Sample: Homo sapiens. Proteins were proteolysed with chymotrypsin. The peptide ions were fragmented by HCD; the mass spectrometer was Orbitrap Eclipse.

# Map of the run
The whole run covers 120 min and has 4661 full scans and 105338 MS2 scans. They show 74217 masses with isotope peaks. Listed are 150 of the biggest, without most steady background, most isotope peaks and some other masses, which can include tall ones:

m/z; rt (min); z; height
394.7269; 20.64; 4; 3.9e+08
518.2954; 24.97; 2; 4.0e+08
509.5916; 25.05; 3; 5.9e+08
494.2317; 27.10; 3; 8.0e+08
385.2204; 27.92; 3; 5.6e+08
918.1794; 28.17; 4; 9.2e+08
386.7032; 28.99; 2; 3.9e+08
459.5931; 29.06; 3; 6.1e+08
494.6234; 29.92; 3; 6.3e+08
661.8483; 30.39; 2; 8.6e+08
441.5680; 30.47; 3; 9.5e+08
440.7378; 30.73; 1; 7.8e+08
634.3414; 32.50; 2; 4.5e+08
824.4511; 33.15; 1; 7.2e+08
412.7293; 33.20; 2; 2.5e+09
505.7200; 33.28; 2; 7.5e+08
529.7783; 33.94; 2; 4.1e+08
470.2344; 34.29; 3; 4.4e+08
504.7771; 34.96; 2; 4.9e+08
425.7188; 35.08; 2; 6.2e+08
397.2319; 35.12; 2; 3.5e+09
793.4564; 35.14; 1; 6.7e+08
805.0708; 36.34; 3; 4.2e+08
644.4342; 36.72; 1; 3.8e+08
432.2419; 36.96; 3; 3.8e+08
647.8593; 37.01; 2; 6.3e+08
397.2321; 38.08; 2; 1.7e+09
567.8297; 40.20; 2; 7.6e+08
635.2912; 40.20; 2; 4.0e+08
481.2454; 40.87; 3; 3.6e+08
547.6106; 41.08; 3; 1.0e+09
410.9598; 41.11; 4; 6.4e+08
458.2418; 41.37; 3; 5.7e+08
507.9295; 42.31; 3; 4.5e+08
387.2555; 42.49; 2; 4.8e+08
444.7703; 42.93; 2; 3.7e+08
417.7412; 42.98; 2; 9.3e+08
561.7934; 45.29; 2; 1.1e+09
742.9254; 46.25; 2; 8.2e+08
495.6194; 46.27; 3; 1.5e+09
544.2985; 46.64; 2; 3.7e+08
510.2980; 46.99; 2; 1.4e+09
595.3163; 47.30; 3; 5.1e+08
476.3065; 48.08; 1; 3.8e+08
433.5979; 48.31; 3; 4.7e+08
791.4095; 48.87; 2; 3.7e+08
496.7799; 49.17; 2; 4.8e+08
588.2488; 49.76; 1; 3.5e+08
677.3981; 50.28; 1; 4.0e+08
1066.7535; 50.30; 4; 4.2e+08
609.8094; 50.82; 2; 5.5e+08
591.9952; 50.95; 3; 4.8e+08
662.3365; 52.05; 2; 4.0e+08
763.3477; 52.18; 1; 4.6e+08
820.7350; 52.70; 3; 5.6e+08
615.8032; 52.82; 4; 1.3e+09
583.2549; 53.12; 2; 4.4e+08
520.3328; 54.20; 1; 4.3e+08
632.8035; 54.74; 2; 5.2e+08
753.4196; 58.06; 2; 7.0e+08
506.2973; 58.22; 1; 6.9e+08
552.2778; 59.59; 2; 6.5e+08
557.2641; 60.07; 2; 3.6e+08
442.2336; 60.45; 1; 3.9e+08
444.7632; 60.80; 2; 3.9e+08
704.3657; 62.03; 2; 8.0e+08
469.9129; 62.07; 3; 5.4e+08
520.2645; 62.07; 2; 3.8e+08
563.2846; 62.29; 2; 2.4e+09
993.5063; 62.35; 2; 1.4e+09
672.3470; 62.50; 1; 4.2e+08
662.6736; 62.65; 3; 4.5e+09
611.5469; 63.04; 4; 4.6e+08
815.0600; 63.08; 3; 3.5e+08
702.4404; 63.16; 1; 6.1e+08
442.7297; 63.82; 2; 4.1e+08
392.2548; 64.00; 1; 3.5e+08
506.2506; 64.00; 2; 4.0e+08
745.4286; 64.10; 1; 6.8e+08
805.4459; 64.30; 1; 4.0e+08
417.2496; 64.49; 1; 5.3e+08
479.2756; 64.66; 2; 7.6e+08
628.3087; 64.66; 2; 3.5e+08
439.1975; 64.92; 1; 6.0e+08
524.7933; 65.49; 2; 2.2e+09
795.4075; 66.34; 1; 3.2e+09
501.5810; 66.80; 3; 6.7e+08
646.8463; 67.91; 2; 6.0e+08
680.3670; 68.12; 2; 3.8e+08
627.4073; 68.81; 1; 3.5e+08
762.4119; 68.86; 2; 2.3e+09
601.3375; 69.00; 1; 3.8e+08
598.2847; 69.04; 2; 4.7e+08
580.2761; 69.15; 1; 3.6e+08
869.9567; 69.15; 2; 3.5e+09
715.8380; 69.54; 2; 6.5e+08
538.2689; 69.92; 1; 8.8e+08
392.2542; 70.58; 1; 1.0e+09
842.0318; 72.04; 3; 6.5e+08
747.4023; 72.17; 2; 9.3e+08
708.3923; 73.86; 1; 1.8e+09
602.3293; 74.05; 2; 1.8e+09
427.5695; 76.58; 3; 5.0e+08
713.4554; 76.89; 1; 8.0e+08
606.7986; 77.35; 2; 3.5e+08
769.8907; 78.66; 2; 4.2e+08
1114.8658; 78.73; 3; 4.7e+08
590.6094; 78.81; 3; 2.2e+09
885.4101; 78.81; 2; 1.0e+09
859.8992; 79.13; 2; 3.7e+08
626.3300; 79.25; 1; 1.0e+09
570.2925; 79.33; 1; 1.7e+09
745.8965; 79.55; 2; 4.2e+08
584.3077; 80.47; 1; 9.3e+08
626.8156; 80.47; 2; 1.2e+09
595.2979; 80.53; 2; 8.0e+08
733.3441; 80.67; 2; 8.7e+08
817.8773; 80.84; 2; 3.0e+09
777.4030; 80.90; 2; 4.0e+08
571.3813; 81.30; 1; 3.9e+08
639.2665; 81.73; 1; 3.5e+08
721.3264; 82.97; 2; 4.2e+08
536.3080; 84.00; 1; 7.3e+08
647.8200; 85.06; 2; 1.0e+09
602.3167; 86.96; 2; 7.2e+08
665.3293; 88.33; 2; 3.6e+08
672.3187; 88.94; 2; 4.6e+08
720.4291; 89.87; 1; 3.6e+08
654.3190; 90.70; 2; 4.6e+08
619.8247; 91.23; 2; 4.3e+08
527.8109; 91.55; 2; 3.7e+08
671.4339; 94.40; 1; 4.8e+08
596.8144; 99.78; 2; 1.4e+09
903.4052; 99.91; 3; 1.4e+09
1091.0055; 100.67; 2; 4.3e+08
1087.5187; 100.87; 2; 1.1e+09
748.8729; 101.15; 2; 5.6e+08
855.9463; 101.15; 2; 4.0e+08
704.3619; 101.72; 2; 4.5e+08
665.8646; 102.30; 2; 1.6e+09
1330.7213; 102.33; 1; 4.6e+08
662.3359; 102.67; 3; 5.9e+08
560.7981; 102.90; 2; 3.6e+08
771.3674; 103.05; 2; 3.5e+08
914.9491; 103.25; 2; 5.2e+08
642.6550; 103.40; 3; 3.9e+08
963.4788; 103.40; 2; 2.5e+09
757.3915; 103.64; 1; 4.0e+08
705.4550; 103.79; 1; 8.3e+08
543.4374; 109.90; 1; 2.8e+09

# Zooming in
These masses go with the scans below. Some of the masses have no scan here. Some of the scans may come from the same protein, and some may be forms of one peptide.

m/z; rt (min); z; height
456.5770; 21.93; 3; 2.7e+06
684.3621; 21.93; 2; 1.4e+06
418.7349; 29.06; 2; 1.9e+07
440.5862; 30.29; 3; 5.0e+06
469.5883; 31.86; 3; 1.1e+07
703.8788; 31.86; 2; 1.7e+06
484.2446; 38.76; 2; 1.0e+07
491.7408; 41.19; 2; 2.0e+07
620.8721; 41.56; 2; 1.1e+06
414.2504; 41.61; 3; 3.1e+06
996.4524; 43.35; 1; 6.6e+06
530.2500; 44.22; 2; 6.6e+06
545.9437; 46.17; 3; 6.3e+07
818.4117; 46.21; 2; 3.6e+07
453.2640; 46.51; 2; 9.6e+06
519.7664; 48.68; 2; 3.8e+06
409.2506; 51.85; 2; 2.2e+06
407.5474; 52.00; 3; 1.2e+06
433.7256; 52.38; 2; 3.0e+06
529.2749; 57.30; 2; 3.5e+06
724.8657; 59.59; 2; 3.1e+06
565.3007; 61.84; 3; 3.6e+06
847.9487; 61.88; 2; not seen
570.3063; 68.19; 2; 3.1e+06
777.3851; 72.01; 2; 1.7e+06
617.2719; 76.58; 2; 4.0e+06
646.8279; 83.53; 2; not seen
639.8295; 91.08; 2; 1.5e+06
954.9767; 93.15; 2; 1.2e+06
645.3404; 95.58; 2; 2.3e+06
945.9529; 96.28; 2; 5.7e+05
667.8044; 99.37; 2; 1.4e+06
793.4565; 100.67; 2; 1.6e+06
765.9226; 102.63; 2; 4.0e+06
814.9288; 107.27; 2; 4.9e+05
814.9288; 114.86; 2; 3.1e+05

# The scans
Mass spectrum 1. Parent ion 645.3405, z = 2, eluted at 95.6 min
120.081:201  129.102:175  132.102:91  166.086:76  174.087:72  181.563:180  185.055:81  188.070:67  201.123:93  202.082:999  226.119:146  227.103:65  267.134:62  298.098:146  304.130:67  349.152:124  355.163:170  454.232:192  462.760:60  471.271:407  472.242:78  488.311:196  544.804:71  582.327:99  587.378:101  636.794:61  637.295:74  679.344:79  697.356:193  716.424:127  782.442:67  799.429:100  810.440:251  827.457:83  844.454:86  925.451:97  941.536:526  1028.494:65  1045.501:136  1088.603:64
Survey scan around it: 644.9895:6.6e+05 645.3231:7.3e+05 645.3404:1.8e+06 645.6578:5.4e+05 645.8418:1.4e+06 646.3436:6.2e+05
Matched peaks: b2 = 202.08; y8 = 941.54; y8(2+) = 471.27; imm F = 120.08; y4 = 488.31; internal PQEVKD = 697.36; internal PQEV = 454.23; internal PQE = 355.16; internal PQ = 226.12; b9 = 1045.50; y6 = 716.42; b3 = 349.15; y5 = 587.38; internal PQEVK = 582.33; y1 = 132.10; y7-17 = 827.46; b2-17 = 185.06; internal EVKD = 472.24; a2 = 174.09; y9(2+) = 544.80; y9 = 1088.60; y8-17(2+) = 462.76
Match: SNFPQEVKDLL (firm, 99%)

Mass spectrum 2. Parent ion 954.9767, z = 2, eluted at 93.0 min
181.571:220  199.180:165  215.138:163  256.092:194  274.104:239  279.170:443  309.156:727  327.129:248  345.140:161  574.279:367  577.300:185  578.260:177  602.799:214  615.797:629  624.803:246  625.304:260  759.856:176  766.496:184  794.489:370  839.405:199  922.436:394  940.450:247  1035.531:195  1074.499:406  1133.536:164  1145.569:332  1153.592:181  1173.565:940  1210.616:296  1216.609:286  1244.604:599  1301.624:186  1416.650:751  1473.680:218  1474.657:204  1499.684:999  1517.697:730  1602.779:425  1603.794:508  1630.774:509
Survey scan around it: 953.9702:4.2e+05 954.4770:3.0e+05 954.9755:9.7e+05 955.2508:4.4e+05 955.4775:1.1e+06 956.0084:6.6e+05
Matched peaks: b15-18 = 1499.68; b11 = 1173.57; b14 = 1416.65; b15 = 1517.70; internal PPN = 309.16; b12 = 1244.60; b16 = 1630.77; a16+i = 1603.79; y2 = 279.17; a16 = 1602.78; b10 = 1074.50; a11 = 1145.57; a12 = 1216.61; internal GDT = 274.10; internal GDT-18 = 256.09; b13 = 1301.62; b6 = 578.26; internal TI = 215.14; internal AGDT = 345.14
Match: (pyro)-QSAPPNPNREVAGDTIIF (good, 90%)

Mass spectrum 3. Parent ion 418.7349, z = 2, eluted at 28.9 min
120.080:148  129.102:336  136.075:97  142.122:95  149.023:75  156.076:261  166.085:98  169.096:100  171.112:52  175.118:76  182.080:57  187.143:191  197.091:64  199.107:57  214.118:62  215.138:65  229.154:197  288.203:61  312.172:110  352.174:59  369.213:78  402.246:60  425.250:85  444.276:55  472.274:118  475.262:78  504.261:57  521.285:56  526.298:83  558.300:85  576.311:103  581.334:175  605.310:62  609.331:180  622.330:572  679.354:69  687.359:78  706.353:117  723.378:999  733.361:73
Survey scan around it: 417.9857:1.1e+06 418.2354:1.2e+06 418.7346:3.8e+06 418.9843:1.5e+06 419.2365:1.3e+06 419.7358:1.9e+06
Matched peaks: y6 = 723.38; y5 = 622.33; a2 = 187.14; imm F = 120.08; y6-17 = 706.35; y1 = 166.09; b5-17 = 526.30; b2 = 215.14; y5-17 = 605.31; y4-17 = 504.26; y4 = 521.29
Match: ITTRAQF (firm, 99%)

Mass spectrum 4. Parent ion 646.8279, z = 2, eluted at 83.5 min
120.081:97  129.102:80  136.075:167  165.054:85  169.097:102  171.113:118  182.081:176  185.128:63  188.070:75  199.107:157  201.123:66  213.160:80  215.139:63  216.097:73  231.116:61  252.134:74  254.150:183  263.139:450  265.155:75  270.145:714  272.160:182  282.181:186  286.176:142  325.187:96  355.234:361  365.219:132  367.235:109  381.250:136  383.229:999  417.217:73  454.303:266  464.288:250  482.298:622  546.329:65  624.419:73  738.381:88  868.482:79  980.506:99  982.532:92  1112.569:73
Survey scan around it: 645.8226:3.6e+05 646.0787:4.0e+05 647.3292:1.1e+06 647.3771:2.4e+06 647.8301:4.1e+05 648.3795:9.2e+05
Matched peaks: y1 = 182.08; imm Y = 136.08; b2 = 171.11; b9 = 982.53; b8 = 868.48; b6 = 624.42
Match: GLARLIEDNEY (good, 90%)

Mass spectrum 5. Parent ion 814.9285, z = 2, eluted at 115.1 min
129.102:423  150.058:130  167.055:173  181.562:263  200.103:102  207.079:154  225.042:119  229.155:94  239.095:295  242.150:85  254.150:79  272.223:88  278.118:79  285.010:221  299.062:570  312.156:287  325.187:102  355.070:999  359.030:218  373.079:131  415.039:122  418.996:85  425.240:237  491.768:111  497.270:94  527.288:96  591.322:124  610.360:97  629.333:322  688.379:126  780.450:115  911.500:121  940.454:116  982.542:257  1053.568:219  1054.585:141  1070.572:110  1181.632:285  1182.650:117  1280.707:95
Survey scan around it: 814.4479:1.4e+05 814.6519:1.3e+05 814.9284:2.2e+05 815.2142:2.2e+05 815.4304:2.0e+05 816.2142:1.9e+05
Matched peaks: b11 = 1181.63; b9 = 982.54; b10 = 1053.57; y2 = 207.08; y1 = 150.06; b11(2+) = 591.32; b8 = 911.50; b7 = 780.45; b9(2+) = 491.77; internal LPN = 325.19; internal AAG = 200.10; b10(2+) = 527.29; b12 = 1280.71; internal VAA = 242.15; y3 = 278.12
Match: KLPNLVDMAAQVAAGM (firm, 99%)

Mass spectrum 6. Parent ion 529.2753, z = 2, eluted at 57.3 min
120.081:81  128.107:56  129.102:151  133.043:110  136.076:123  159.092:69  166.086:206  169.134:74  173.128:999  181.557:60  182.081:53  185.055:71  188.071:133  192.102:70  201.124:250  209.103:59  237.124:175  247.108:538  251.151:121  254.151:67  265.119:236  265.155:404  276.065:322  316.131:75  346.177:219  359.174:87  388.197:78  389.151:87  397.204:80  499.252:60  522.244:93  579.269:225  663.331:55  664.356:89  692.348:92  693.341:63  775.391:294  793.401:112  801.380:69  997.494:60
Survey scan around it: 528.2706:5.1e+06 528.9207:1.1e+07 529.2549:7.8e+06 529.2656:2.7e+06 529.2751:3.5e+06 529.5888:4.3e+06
Matched peaks: y2 = 265.16; b9-18 = 775.39; b7 = 579.27; y1 = 166.09; b9 = 793.40; b6 = 522.24; b8 = 692.35; y6 = 664.36; imm F = 120.08; b9(2+) = 397.20; b9-18(2+) = 388.20; b2 = 209.10
Match: HAAGGQGLTVF (firm, 99%)

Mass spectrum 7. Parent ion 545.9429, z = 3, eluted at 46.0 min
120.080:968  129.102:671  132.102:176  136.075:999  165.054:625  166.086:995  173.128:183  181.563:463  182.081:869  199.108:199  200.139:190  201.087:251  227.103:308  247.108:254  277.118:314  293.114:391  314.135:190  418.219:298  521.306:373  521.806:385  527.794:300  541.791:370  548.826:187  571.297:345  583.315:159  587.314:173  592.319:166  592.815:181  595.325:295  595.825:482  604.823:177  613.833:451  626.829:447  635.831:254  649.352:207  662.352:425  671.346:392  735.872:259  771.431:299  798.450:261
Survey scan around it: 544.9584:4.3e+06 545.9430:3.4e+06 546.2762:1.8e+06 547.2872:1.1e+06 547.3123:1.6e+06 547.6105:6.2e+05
Matched peaks: y1 = 166.09; imm F = 120.08; b11-18(2+) = 626.83; b12-18(2+) = 662.35; b12(2+) = 671.35; b9(2+) = 541.79; y2-18 = 277.12; b7 = 798.45; b13(2+) = 735.87; b11(2+) = 635.83; b10(2+) = 592.32; b10-18(2+) = 583.32
Match: LRKEGVDFHTSAEF (good, 90%)

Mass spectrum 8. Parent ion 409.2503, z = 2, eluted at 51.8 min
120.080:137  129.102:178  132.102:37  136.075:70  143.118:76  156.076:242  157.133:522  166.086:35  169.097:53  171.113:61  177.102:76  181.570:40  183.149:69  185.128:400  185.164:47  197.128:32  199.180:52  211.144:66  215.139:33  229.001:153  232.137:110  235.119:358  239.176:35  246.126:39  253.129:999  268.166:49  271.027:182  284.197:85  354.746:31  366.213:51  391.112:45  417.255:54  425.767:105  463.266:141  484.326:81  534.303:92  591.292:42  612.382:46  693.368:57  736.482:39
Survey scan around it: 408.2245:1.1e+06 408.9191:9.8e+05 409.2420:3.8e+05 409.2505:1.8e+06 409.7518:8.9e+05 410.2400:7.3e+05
Matched peaks: y2 = 253.13; a2 = 157.13; b2 = 185.13; y2-18 = 235.12; y1 = 156.08; y4 = 463.27; y4(2+) = 232.14; y5 = 534.30; b3 = 284.20; internal VA-28 = 143.12; internal PL-28 = 183.15; internal PL = 211.14; internal VA = 171.11; internal AP = 169.10; y3 = 366.21; internal VAP = 268.17
Match: ALVAPLPH (firm, 99%)

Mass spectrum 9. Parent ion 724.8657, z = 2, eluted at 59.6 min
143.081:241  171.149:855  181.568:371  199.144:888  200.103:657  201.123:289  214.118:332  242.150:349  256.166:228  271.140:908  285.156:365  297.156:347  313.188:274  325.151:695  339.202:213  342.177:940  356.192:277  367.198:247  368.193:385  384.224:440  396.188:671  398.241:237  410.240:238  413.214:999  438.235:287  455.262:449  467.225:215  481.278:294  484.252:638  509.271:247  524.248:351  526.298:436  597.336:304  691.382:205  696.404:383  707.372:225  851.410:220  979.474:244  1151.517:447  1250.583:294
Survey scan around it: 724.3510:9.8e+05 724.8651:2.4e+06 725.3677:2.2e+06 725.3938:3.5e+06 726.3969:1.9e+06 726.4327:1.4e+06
Matched peaks: b2 = 199.14; a2 = 171.15; y11 = 1151.52; y12 = 1250.58; b6-18 = 509.27; y9 = 979.47; internal VVG = 256.17; y7 = 851.41; y6 = 691.38
Match: VVVGDGAC(cam)GKTC(cam)LL (good, 90%)

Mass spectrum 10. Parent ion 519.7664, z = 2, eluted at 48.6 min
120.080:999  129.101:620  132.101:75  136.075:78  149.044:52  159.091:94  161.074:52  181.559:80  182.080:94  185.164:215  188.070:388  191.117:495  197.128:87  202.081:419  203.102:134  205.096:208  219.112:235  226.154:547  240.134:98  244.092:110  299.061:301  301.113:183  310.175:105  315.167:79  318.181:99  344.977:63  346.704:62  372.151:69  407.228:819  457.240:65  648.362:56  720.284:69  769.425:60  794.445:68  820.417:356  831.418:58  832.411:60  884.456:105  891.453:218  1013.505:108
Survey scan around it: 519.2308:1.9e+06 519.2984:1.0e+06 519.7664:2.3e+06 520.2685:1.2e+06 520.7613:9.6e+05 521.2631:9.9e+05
Matched peaks: imm F = 120.08; y3 = 407.23; internal PK = 226.15; a2 = 191.12; y7 = 820.42; b2 = 219.11; y8 = 891.45; internal GDQ = 301.11; internal DQ = 244.09; y2 = 310.18; y1 = 182.08; imm Y = 136.08; internal AGDQ = 372.15
Match: FAGDQIPKY (firm, 99%)

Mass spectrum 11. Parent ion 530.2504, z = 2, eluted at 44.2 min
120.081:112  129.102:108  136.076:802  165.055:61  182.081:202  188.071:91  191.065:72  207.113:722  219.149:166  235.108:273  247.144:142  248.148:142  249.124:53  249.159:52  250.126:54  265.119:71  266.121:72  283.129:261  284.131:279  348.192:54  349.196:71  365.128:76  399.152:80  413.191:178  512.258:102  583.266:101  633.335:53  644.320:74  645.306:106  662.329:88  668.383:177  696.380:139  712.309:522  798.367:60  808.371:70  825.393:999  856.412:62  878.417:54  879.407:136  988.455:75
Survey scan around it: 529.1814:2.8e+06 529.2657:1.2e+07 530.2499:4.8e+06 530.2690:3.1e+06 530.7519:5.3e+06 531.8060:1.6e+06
Matched peaks: y6 = 825.39; imm Y = 136.08; a2 = 207.11; y5 = 712.31; b2 = 235.11; y1 = 182.08; y4 = 583.27; y7 = 988.46; y6-17 = 808.37; b7 = 878.42; b3 = 348.19; b5 = 633.34
Match: AYIERMNY (firm, 99%)

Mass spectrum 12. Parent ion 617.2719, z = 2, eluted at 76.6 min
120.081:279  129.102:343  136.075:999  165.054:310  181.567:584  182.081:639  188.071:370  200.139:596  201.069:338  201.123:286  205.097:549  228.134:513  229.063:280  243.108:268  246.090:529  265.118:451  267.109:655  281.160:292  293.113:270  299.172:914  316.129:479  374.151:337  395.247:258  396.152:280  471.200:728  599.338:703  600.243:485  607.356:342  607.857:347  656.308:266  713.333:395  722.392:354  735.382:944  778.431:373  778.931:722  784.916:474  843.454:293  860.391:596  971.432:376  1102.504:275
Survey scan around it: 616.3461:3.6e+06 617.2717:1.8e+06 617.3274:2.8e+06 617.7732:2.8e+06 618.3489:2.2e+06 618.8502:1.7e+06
Matched peaks: y3 = 471.20; y6 = 860.39; y1 = 205.10; b2 = 246.09; y4 = 600.24; y2-18 = 316.13; y5 = 713.33; y7-17 = 971.43; b3 = 374.15; b2-17 = 229.06; internal EHE = 396.15; imm F = 120.08; y8 = 1102.50
Match: MNQFLEHEW (firm, 99%)

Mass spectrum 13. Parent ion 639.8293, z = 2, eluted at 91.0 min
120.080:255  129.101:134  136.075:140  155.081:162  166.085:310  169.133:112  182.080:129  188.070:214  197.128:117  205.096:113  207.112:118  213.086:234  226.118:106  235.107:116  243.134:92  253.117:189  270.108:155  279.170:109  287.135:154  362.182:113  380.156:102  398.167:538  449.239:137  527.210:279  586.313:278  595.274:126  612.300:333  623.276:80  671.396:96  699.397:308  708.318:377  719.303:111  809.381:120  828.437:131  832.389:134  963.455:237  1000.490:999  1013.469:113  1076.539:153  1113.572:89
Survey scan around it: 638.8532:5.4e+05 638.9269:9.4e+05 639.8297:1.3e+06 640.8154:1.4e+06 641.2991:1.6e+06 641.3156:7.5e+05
Matched peaks: b10 = 1000.49; y1 = 166.09; b7 = 699.40; b6 = 586.31; imm F = 120.08; b8 = 828.44; y2 = 279.17; b11 = 1113.57
Match: RVMAGALEGDIF (tentative, 45%) or RVMAGALEGDLF (tentative, 45%)
The I/L forms fit the peaks equally well.

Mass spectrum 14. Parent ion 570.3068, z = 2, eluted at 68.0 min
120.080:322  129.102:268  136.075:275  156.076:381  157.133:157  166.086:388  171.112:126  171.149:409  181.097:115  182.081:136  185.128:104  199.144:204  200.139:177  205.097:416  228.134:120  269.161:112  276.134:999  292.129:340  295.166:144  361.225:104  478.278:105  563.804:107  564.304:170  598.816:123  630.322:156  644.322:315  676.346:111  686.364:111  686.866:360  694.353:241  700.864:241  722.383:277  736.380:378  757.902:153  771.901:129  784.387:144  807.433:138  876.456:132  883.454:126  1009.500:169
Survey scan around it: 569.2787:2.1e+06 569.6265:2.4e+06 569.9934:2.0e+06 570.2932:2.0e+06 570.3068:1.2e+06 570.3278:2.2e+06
Matched peaks: y6-18 = 644.32; b6 = 694.35; a2 = 200.14; b7 = 807.43; b8-18 = 876.46; b2 = 228.13; b6-18 = 676.35; b4 = 478.28
Match: NLIHSEISNL (good, 85%) or other (speculative, 15%)

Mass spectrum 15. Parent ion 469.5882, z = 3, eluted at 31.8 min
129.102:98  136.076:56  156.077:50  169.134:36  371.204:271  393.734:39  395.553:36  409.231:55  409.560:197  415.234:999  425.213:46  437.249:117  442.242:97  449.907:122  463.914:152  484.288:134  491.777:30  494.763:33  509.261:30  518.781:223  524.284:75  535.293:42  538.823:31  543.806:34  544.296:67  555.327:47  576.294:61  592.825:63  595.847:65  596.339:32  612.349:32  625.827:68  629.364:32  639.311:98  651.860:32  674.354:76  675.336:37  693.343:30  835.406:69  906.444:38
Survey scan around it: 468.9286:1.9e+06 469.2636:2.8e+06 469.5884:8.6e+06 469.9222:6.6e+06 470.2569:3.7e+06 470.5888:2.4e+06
Matched peaks: b3 = 371.20; y9(2+) = 518.78; precursor-17(3+) = 463.91; b4 = 484.29; y5 = 639.31; b8(2+) = 442.24; y4 = 524.28; y7-17 = 835.41; y11(2+) = 625.83; y10(2+) = 576.29; imm Y = 136.08; b5 = 555.33; y3 = 425.21; b10(2+) = 535.29; y8-17 = 906.44; b6 = 612.35; b9(2+) = 491.78
Match: RVDIAGRDVSRY (firm, 99%)

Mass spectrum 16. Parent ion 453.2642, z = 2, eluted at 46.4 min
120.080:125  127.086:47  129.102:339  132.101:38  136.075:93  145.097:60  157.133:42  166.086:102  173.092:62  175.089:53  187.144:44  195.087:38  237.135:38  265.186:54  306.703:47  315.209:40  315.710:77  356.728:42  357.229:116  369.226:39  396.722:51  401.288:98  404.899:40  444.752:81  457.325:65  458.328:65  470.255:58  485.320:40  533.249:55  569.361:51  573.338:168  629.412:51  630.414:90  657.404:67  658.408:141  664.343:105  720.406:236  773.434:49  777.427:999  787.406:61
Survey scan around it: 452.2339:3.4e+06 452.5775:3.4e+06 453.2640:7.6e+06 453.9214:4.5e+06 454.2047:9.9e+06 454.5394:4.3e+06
Matched peaks: y7 = 777.43; y6 = 720.41; y5 = 573.34; imm F = 120.08; y3 = 401.29; precursor-17(2+) = 444.75; y1 = 132.10
Match: KGFGDRLL (good, 95%)

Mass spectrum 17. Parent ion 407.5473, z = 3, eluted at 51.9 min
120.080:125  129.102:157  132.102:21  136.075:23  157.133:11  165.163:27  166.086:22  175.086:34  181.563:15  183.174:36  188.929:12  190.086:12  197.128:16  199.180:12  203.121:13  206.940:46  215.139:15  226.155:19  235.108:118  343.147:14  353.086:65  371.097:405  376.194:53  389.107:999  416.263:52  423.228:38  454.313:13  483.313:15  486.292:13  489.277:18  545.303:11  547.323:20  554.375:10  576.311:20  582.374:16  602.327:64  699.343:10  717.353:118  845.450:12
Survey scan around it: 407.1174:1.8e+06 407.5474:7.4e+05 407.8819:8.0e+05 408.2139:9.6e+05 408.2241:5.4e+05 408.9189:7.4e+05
Matched peaks: imm F = 120.08; y7 = 717.35; a2 = 235.11; y6 = 602.33; y4 = 416.26; y8(2+) = 423.23; y1 = 132.10; y8 = 845.45; y5 = 545.30; y7-18 = 699.34
Match: DFLKDGEGRAL (firm, 99%)

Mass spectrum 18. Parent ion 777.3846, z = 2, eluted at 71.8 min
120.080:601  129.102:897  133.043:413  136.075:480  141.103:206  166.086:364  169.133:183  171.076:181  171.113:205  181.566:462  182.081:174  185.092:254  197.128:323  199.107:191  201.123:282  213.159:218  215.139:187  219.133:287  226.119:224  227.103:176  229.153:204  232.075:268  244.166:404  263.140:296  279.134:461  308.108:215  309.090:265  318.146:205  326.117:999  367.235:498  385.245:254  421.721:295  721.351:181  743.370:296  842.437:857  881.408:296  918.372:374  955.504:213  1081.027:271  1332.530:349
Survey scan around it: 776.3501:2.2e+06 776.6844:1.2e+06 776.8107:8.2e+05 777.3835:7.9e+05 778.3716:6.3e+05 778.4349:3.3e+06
Matched peaks: y2 = 326.12; b8 = 842.44; imm F = 120.08; imm C(cam) = 133.04; y1 = 166.09; b7 = 743.37; b8(2+) = 421.72; y2-18 = 308.11
Match: NDAKTVNVITTAC(cam)F (good, 90%)

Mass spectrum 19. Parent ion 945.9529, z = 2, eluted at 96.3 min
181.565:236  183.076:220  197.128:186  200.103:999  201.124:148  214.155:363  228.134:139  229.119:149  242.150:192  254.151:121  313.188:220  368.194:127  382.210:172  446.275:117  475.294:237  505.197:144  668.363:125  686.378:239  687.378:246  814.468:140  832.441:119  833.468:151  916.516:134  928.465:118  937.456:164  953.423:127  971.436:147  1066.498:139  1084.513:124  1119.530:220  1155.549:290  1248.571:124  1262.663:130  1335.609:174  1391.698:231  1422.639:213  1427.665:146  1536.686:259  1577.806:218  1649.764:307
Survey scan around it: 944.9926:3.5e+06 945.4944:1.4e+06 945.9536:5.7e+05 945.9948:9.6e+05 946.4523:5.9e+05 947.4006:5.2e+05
Matched peaks: a2 = 214.16; y14 = 1649.76; y13 = 1536.69; y9 = 1119.53; y12 = 1422.64; b2 = 242.15; y11 = 1335.61; y2-18 = 201.12; y10 = 1248.57; y4 = 446.28
Match: QILNSSEGDWWEARSL (good, 90%)

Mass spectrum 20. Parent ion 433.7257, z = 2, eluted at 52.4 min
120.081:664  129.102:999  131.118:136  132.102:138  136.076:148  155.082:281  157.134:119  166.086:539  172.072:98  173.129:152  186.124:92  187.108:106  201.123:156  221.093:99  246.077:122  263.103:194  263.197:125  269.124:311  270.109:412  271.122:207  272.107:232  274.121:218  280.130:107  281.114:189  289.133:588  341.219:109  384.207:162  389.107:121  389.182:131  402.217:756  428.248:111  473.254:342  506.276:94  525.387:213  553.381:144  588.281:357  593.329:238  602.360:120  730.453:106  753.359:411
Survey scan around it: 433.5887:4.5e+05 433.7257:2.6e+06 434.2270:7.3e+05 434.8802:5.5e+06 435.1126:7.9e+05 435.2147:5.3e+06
Matched peaks: b3 = 402.22; imm F = 120.08; y1 = 166.09; y6 = 753.36; internal C(cam)KIA = 473.25; y5 = 593.33; b2 = 274.12; y2-18 = 263.10; y2 = 281.11; b3-18 = 384.21; internal KIAD = 428.25
Match: IC(cam)KIADF (good, 95%)

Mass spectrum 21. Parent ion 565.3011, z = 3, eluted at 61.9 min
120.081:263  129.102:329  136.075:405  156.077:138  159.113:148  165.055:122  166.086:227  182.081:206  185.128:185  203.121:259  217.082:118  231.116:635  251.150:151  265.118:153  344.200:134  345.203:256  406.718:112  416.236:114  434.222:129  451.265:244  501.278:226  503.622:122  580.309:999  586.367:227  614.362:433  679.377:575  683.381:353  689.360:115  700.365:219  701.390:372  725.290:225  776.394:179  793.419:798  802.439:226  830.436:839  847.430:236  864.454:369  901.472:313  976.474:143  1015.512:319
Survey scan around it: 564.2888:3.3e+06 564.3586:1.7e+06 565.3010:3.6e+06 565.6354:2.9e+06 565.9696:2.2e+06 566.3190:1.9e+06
Matched peaks: y4 = 580.31; b8 = 830.44; y6 = 793.42; y5 = 679.38; b6 = 614.36; imm Y = 136.08; b7 = 701.39; y7 = 864.45; b7-18 = 683.38; b10 = 1015.51; b9 = 901.47; y3 = 451.27; y7-17 = 847.43; a6 = 586.37; b5 = 501.28; a8 = 802.44; b13(2+) = 700.37; y1 = 182.08; y6-17 = 776.39; y8-17 = 976.47; internal SE = 217.08; b8-18(2+) = 406.72
Match: TGRVSLSEANVERLY (firm, 99%)

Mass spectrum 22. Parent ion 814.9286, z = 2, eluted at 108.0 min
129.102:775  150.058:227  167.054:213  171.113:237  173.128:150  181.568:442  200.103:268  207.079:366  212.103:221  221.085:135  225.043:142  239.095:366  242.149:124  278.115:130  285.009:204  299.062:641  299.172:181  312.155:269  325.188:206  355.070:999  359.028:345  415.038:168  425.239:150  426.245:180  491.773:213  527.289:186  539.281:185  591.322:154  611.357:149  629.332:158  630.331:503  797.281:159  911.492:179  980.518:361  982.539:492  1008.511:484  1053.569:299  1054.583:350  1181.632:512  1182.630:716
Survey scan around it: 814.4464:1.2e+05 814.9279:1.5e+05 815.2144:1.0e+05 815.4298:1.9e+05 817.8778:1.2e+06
The same precursor as scan 5, but 7 min earlier. The peaks in common include that scan's b9(2+), b10, b10(2+), b11, b11(2+), y1, y2 and y3.
Matched peaks: b11+i = 1182.63; b11 = 1181.63; b9 = 982.54; y2 = 207.08; b10 = 1053.57; internal AAG = 200.10; y1 = 150.06; b9(2+) = 491.77; internal LPN = 325.19; b10(2+) = 527.29; internal PNLVD = 539.28; internal AQV = 299.17; b8 = 911.49; b11(2+) = 591.32; y3 = 278.12; internal VAA = 242.15
Match: KLPNLVDMAAQVAAGM (good, 90%)

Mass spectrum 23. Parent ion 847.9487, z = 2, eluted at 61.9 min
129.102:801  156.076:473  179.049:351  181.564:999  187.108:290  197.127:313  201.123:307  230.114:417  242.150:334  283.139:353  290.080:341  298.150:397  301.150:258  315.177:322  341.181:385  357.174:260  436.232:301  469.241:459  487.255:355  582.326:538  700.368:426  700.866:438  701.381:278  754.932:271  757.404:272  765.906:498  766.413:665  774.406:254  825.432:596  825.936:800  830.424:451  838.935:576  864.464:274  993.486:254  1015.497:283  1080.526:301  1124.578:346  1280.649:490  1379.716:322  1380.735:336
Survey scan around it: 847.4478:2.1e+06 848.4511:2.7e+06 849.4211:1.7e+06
Matched peaks: precursor-17(2+) = 838.94; y11 = 1280.65; b8 = 830.42; b13(2+)+i = 700.87; b13(2+) = 700.37; b3-17 = 298.15; b3 = 315.18; y12 = 1379.72; y9 = 1080.53; b10 = 1015.50; b7 = 701.38; y7 = 864.46; y8 = 993.49
Match: TGRVSLSEANVERLY isolated at M+1 (firm, 99%)

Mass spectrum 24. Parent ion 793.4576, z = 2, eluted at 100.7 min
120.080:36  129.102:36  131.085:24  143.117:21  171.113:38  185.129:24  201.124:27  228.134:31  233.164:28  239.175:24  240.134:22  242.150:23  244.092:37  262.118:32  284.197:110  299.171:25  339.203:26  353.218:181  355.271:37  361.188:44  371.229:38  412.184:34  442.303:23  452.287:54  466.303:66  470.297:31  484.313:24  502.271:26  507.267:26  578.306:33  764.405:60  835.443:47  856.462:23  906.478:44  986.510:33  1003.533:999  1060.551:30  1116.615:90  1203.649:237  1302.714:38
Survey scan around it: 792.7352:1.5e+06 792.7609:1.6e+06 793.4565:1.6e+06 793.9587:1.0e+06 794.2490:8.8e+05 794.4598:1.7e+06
Matched peaks: y10 = 1003.53; y12 = 1203.65; internal LPAA = 353.22; b3 = 284.20; y11 = 1116.62; y7 = 764.41; b5-18 = 452.29; y8 = 835.44; y9 = 906.48; b2 = 171.11; y13 = 1302.71; imm F = 120.08; y10-17 = 986.51; y5 = 578.31; b5 = 470.30; internal VAG = 228.13; internal SL = 201.12; y4 = 507.27; y10(2+) = 502.27; a5 = 442.30; internal PAA = 240.13; a2 = 143.12
Match: LGLVSLPAASVAGRQF (firm, 99%)

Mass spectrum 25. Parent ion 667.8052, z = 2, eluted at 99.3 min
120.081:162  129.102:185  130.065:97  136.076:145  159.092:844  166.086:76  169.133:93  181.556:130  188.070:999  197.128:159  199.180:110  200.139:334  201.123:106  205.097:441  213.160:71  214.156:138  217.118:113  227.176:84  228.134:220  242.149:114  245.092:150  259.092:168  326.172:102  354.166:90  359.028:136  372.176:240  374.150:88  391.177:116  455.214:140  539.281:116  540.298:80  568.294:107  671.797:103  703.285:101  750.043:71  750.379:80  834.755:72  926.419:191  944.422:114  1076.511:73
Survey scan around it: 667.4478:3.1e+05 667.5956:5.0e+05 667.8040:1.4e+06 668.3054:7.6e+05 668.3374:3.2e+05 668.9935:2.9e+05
Matched peaks: imm W = 159.09; y1 = 205.10; b9-18 = 926.42; a2 = 214.16; y2 = 391.18; b5-17 = 539.28; b2 = 242.15; b9 = 944.42
Match: QILNSSEGDWW (good, 90%)

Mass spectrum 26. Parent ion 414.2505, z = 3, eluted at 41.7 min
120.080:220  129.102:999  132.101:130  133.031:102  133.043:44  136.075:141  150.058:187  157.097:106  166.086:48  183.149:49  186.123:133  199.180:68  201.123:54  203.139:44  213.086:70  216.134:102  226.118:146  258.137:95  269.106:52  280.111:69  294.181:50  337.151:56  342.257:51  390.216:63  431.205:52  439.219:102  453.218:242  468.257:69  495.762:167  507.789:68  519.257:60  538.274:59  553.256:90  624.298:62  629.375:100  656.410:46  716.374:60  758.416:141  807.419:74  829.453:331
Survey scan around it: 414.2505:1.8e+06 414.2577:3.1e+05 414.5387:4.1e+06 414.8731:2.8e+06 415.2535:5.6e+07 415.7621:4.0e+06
Matched peaks: y7 = 829.45; y6 = 758.42; y1 = 132.10; y5 = 629.38; a2 = 199.18; y9(2+) = 507.79
Match: ILGKAENQVRL (firm, 99%)

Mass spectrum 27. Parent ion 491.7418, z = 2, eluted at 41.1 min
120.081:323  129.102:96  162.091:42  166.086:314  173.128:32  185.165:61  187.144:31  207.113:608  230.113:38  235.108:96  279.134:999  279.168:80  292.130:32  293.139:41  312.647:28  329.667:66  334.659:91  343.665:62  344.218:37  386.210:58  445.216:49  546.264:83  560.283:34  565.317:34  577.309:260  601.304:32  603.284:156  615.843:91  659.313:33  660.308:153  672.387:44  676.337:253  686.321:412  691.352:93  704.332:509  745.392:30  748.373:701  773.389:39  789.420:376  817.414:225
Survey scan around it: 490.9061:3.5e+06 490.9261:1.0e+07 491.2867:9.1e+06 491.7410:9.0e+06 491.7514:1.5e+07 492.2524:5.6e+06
Matched peaks: y7 = 748.37; a2 = 207.11; imm F = 120.08; y1 = 166.09; y5 = 577.31; b2 = 235.11; y6 = 691.35; y5-17 = 560.28; b3 = 292.13
Match: SFGNPRGTF (good, 95%)

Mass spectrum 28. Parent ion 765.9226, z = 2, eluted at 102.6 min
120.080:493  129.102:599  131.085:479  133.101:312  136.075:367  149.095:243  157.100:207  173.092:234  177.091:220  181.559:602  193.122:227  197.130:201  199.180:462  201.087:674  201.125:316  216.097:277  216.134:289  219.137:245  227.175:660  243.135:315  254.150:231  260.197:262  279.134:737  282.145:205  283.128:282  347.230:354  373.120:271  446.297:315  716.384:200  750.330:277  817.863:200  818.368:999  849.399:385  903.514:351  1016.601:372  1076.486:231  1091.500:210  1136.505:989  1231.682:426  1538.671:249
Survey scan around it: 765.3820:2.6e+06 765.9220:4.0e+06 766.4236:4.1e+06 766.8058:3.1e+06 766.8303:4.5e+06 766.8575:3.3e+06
Matched peaks: b2 = 201.09; y11 = 1231.68; y9 = 1016.60; y3 = 347.23; y8 = 903.51; y4 = 446.30; y2 = 260.20; a2 = 173.09; b3-18 = 282.15
Match: EAVSQLEQSIVSKL (firm, 99%)

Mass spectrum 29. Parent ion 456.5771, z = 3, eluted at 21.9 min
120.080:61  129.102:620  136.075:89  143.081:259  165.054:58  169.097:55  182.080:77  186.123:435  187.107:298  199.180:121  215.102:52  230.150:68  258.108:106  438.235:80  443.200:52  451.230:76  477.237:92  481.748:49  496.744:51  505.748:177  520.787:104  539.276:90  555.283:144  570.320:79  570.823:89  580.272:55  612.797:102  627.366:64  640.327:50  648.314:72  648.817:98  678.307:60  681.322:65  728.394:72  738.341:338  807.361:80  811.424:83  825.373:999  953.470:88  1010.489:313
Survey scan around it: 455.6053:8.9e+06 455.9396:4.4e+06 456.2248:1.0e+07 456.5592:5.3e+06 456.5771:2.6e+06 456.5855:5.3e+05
Matched peaks: a2 = 199.18; b9-18(2+) = 520.79; y5 = 539.28; imm Y = 136.08; b7-18 = 811.42; y4 = 438.24; y1 = 182.08; b6 = 728.39; y6 = 640.33
Match: LIRESETTKGAY (good, 90%)
Apparently also in the isolation window: AADVGKSGTEREF (3+, m/z 456.22): b2 = 143.08; b3 = 258.11; y3 = 451.23; y4 = 580.27; y5 = 681.32; y6 = 738.34; y7 = 825.37; y8 = 953.47; y9 = 1010.49

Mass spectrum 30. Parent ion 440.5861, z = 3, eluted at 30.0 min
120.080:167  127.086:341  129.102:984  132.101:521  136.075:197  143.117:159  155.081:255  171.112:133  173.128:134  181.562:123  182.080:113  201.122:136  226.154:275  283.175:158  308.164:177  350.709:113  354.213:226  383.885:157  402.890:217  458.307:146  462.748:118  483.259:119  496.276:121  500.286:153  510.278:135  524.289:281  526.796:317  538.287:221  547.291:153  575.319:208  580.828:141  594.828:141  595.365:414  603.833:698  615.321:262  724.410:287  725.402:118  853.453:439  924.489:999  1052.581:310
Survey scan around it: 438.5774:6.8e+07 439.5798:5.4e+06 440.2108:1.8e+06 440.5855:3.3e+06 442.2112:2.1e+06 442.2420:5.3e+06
Matched peaks: y8 = 924.49; y11(2+) = 603.83; y1 = 132.10; y7 = 853.45; y5 = 595.37; internal GP-28 = 127.09; y9(2+) = 526.80; y9 = 1052.58; y6 = 724.41; internal PK = 226.15; internal GP = 155.08; internal GPKA = 354.21; b10(2+) = 538.29; y11(3+) = 402.89; y10(2+) = 575.32; a2 = 143.12; internal GPK = 283.18; y10(3+) = 383.89; y4 = 458.31; b11(2+) = 594.83; b2 = 171.11; y8(2+) = 462.75
Match: IGPKAEEHRGLL (firm, 99%)

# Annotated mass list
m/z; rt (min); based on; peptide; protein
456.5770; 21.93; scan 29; LIRESETTKGAY; FYN (or a close relative)
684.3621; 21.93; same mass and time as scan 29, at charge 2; LIRESETTKGAY; FYN (or a close relative)
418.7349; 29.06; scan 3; ITTRAQF; FYN (or a close relative)
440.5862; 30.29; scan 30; IGPKAEEHRGLL; ACTR1B (or a close relative)
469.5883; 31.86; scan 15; RVDIAGRDVSRY; ACTR1B
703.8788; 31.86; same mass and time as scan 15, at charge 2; RVDIAGRDVSRY; ACTR1B
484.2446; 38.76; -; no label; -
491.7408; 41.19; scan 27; SFGNPRGTF; FYN
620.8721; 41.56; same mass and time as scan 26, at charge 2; ILGKAENQVRL; NFASC
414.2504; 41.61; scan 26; ILGKAENQVRL; NFASC
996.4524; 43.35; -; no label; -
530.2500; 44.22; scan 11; AYIERMNY; FYN (or a close relative)
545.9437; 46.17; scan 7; LRKEGVDFHTSAEF; ACTR1B
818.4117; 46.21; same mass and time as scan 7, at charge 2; LRKEGVDFHTSAEF; ACTR1B
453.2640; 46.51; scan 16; KGFGDRLL; ACTR1B (or a close relative)
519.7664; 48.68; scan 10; FAGDQIPKY; ACTR1B (or a close relative)
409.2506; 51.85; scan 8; ALVAPLPH; KBTBD6
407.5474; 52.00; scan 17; DFLKDGEGRAL; FYN
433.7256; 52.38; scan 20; IC(cam)KIADF; FYN
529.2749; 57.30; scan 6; HAAGGQGLTVF; FYN
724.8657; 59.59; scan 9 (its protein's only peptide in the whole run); VVVGDGAC(cam)GKTC(cam)LL; RHOB (rests on one peptide)
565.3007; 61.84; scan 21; TGRVSLSEANVERLY; KBTBD6
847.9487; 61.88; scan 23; TGRVSLSEANVERLY isolated at M+1; KBTBD6
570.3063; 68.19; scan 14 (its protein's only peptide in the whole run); NLIHSEISNL; MACROH2A1 (rests on one peptide)
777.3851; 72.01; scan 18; NDAKTVNVITTAC(cam)F; SDAD1
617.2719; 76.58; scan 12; MNQFLEHEW; DAB2IP
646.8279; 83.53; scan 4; GLARLIEDNEY; FYN (or a close relative)
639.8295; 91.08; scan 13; RVMAGALEGDIF (I or L uncertain); ACTR1B (or a close relative)
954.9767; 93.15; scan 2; (pyro)-QSAPPNPNREVAGDTIIF; NFASC
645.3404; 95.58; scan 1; SNFPQEVKDLL; SDAD1
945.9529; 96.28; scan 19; QILNSSEGDWWEARSL; FYN
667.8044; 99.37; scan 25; QILNSSEGDWW; FYN
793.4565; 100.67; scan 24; LGLVSLPAASVAGRQF; DAB2IP
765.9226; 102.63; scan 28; EAVSQLEQSIVSKL; DAB2IP
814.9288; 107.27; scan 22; KLPNLVDMAAQVAAGM; FYN
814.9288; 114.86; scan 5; KLPNLVDMAAQVAAGM; FYN

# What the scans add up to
- Scans 1 and 18: 2 peptides of Protein SDA1 homolog (SDAD1, Q9NVU7). These scans cover residues 75-85 and 194-207 of its 687 residues.
- Scans 2 and 26: 2 peptides of Neurofascin (NFASC, O94856). These scans cover residues 378-395 and 506-516 of its 1347 residues.
- Scans 3, 4, 5, 6, 11, 17, 19, 20, 22, 25, 27 and 29: 11 peptides of Tyrosine-protein kinase Fyn (FYN, P06241). These scans cover residues 54-64, 110-125, 165-185, 215-221, 352-386 and 403-420 of its 537 residues. 4 of the peptides could also come from a close relative.
- Scans 7, 10, 13, 15, 16 and 30: 6 peptides of Beta-centractin (ACTR1B, P42025). These scans cover residues 25-33, 46-69, 182-193, 198-211 and 308-315 of its 376 residues. 4 of the peptides could also come from a close relative.
- Scans 8, 21 and 23: 2 peptides of Kelch repeat and BTB domain-containing protein 6 (KBTBD6, Q86V97). These scans cover residues 131-145 and 465-472 of its 674 residues.
- Scans 12, 24 and 28: 3 peptides of Disabled homolog 2-interacting protein (DAB2IP, Q5VWQ8). These scans cover residues 291-306, 577-585 and 626-639 of its 1189 residues.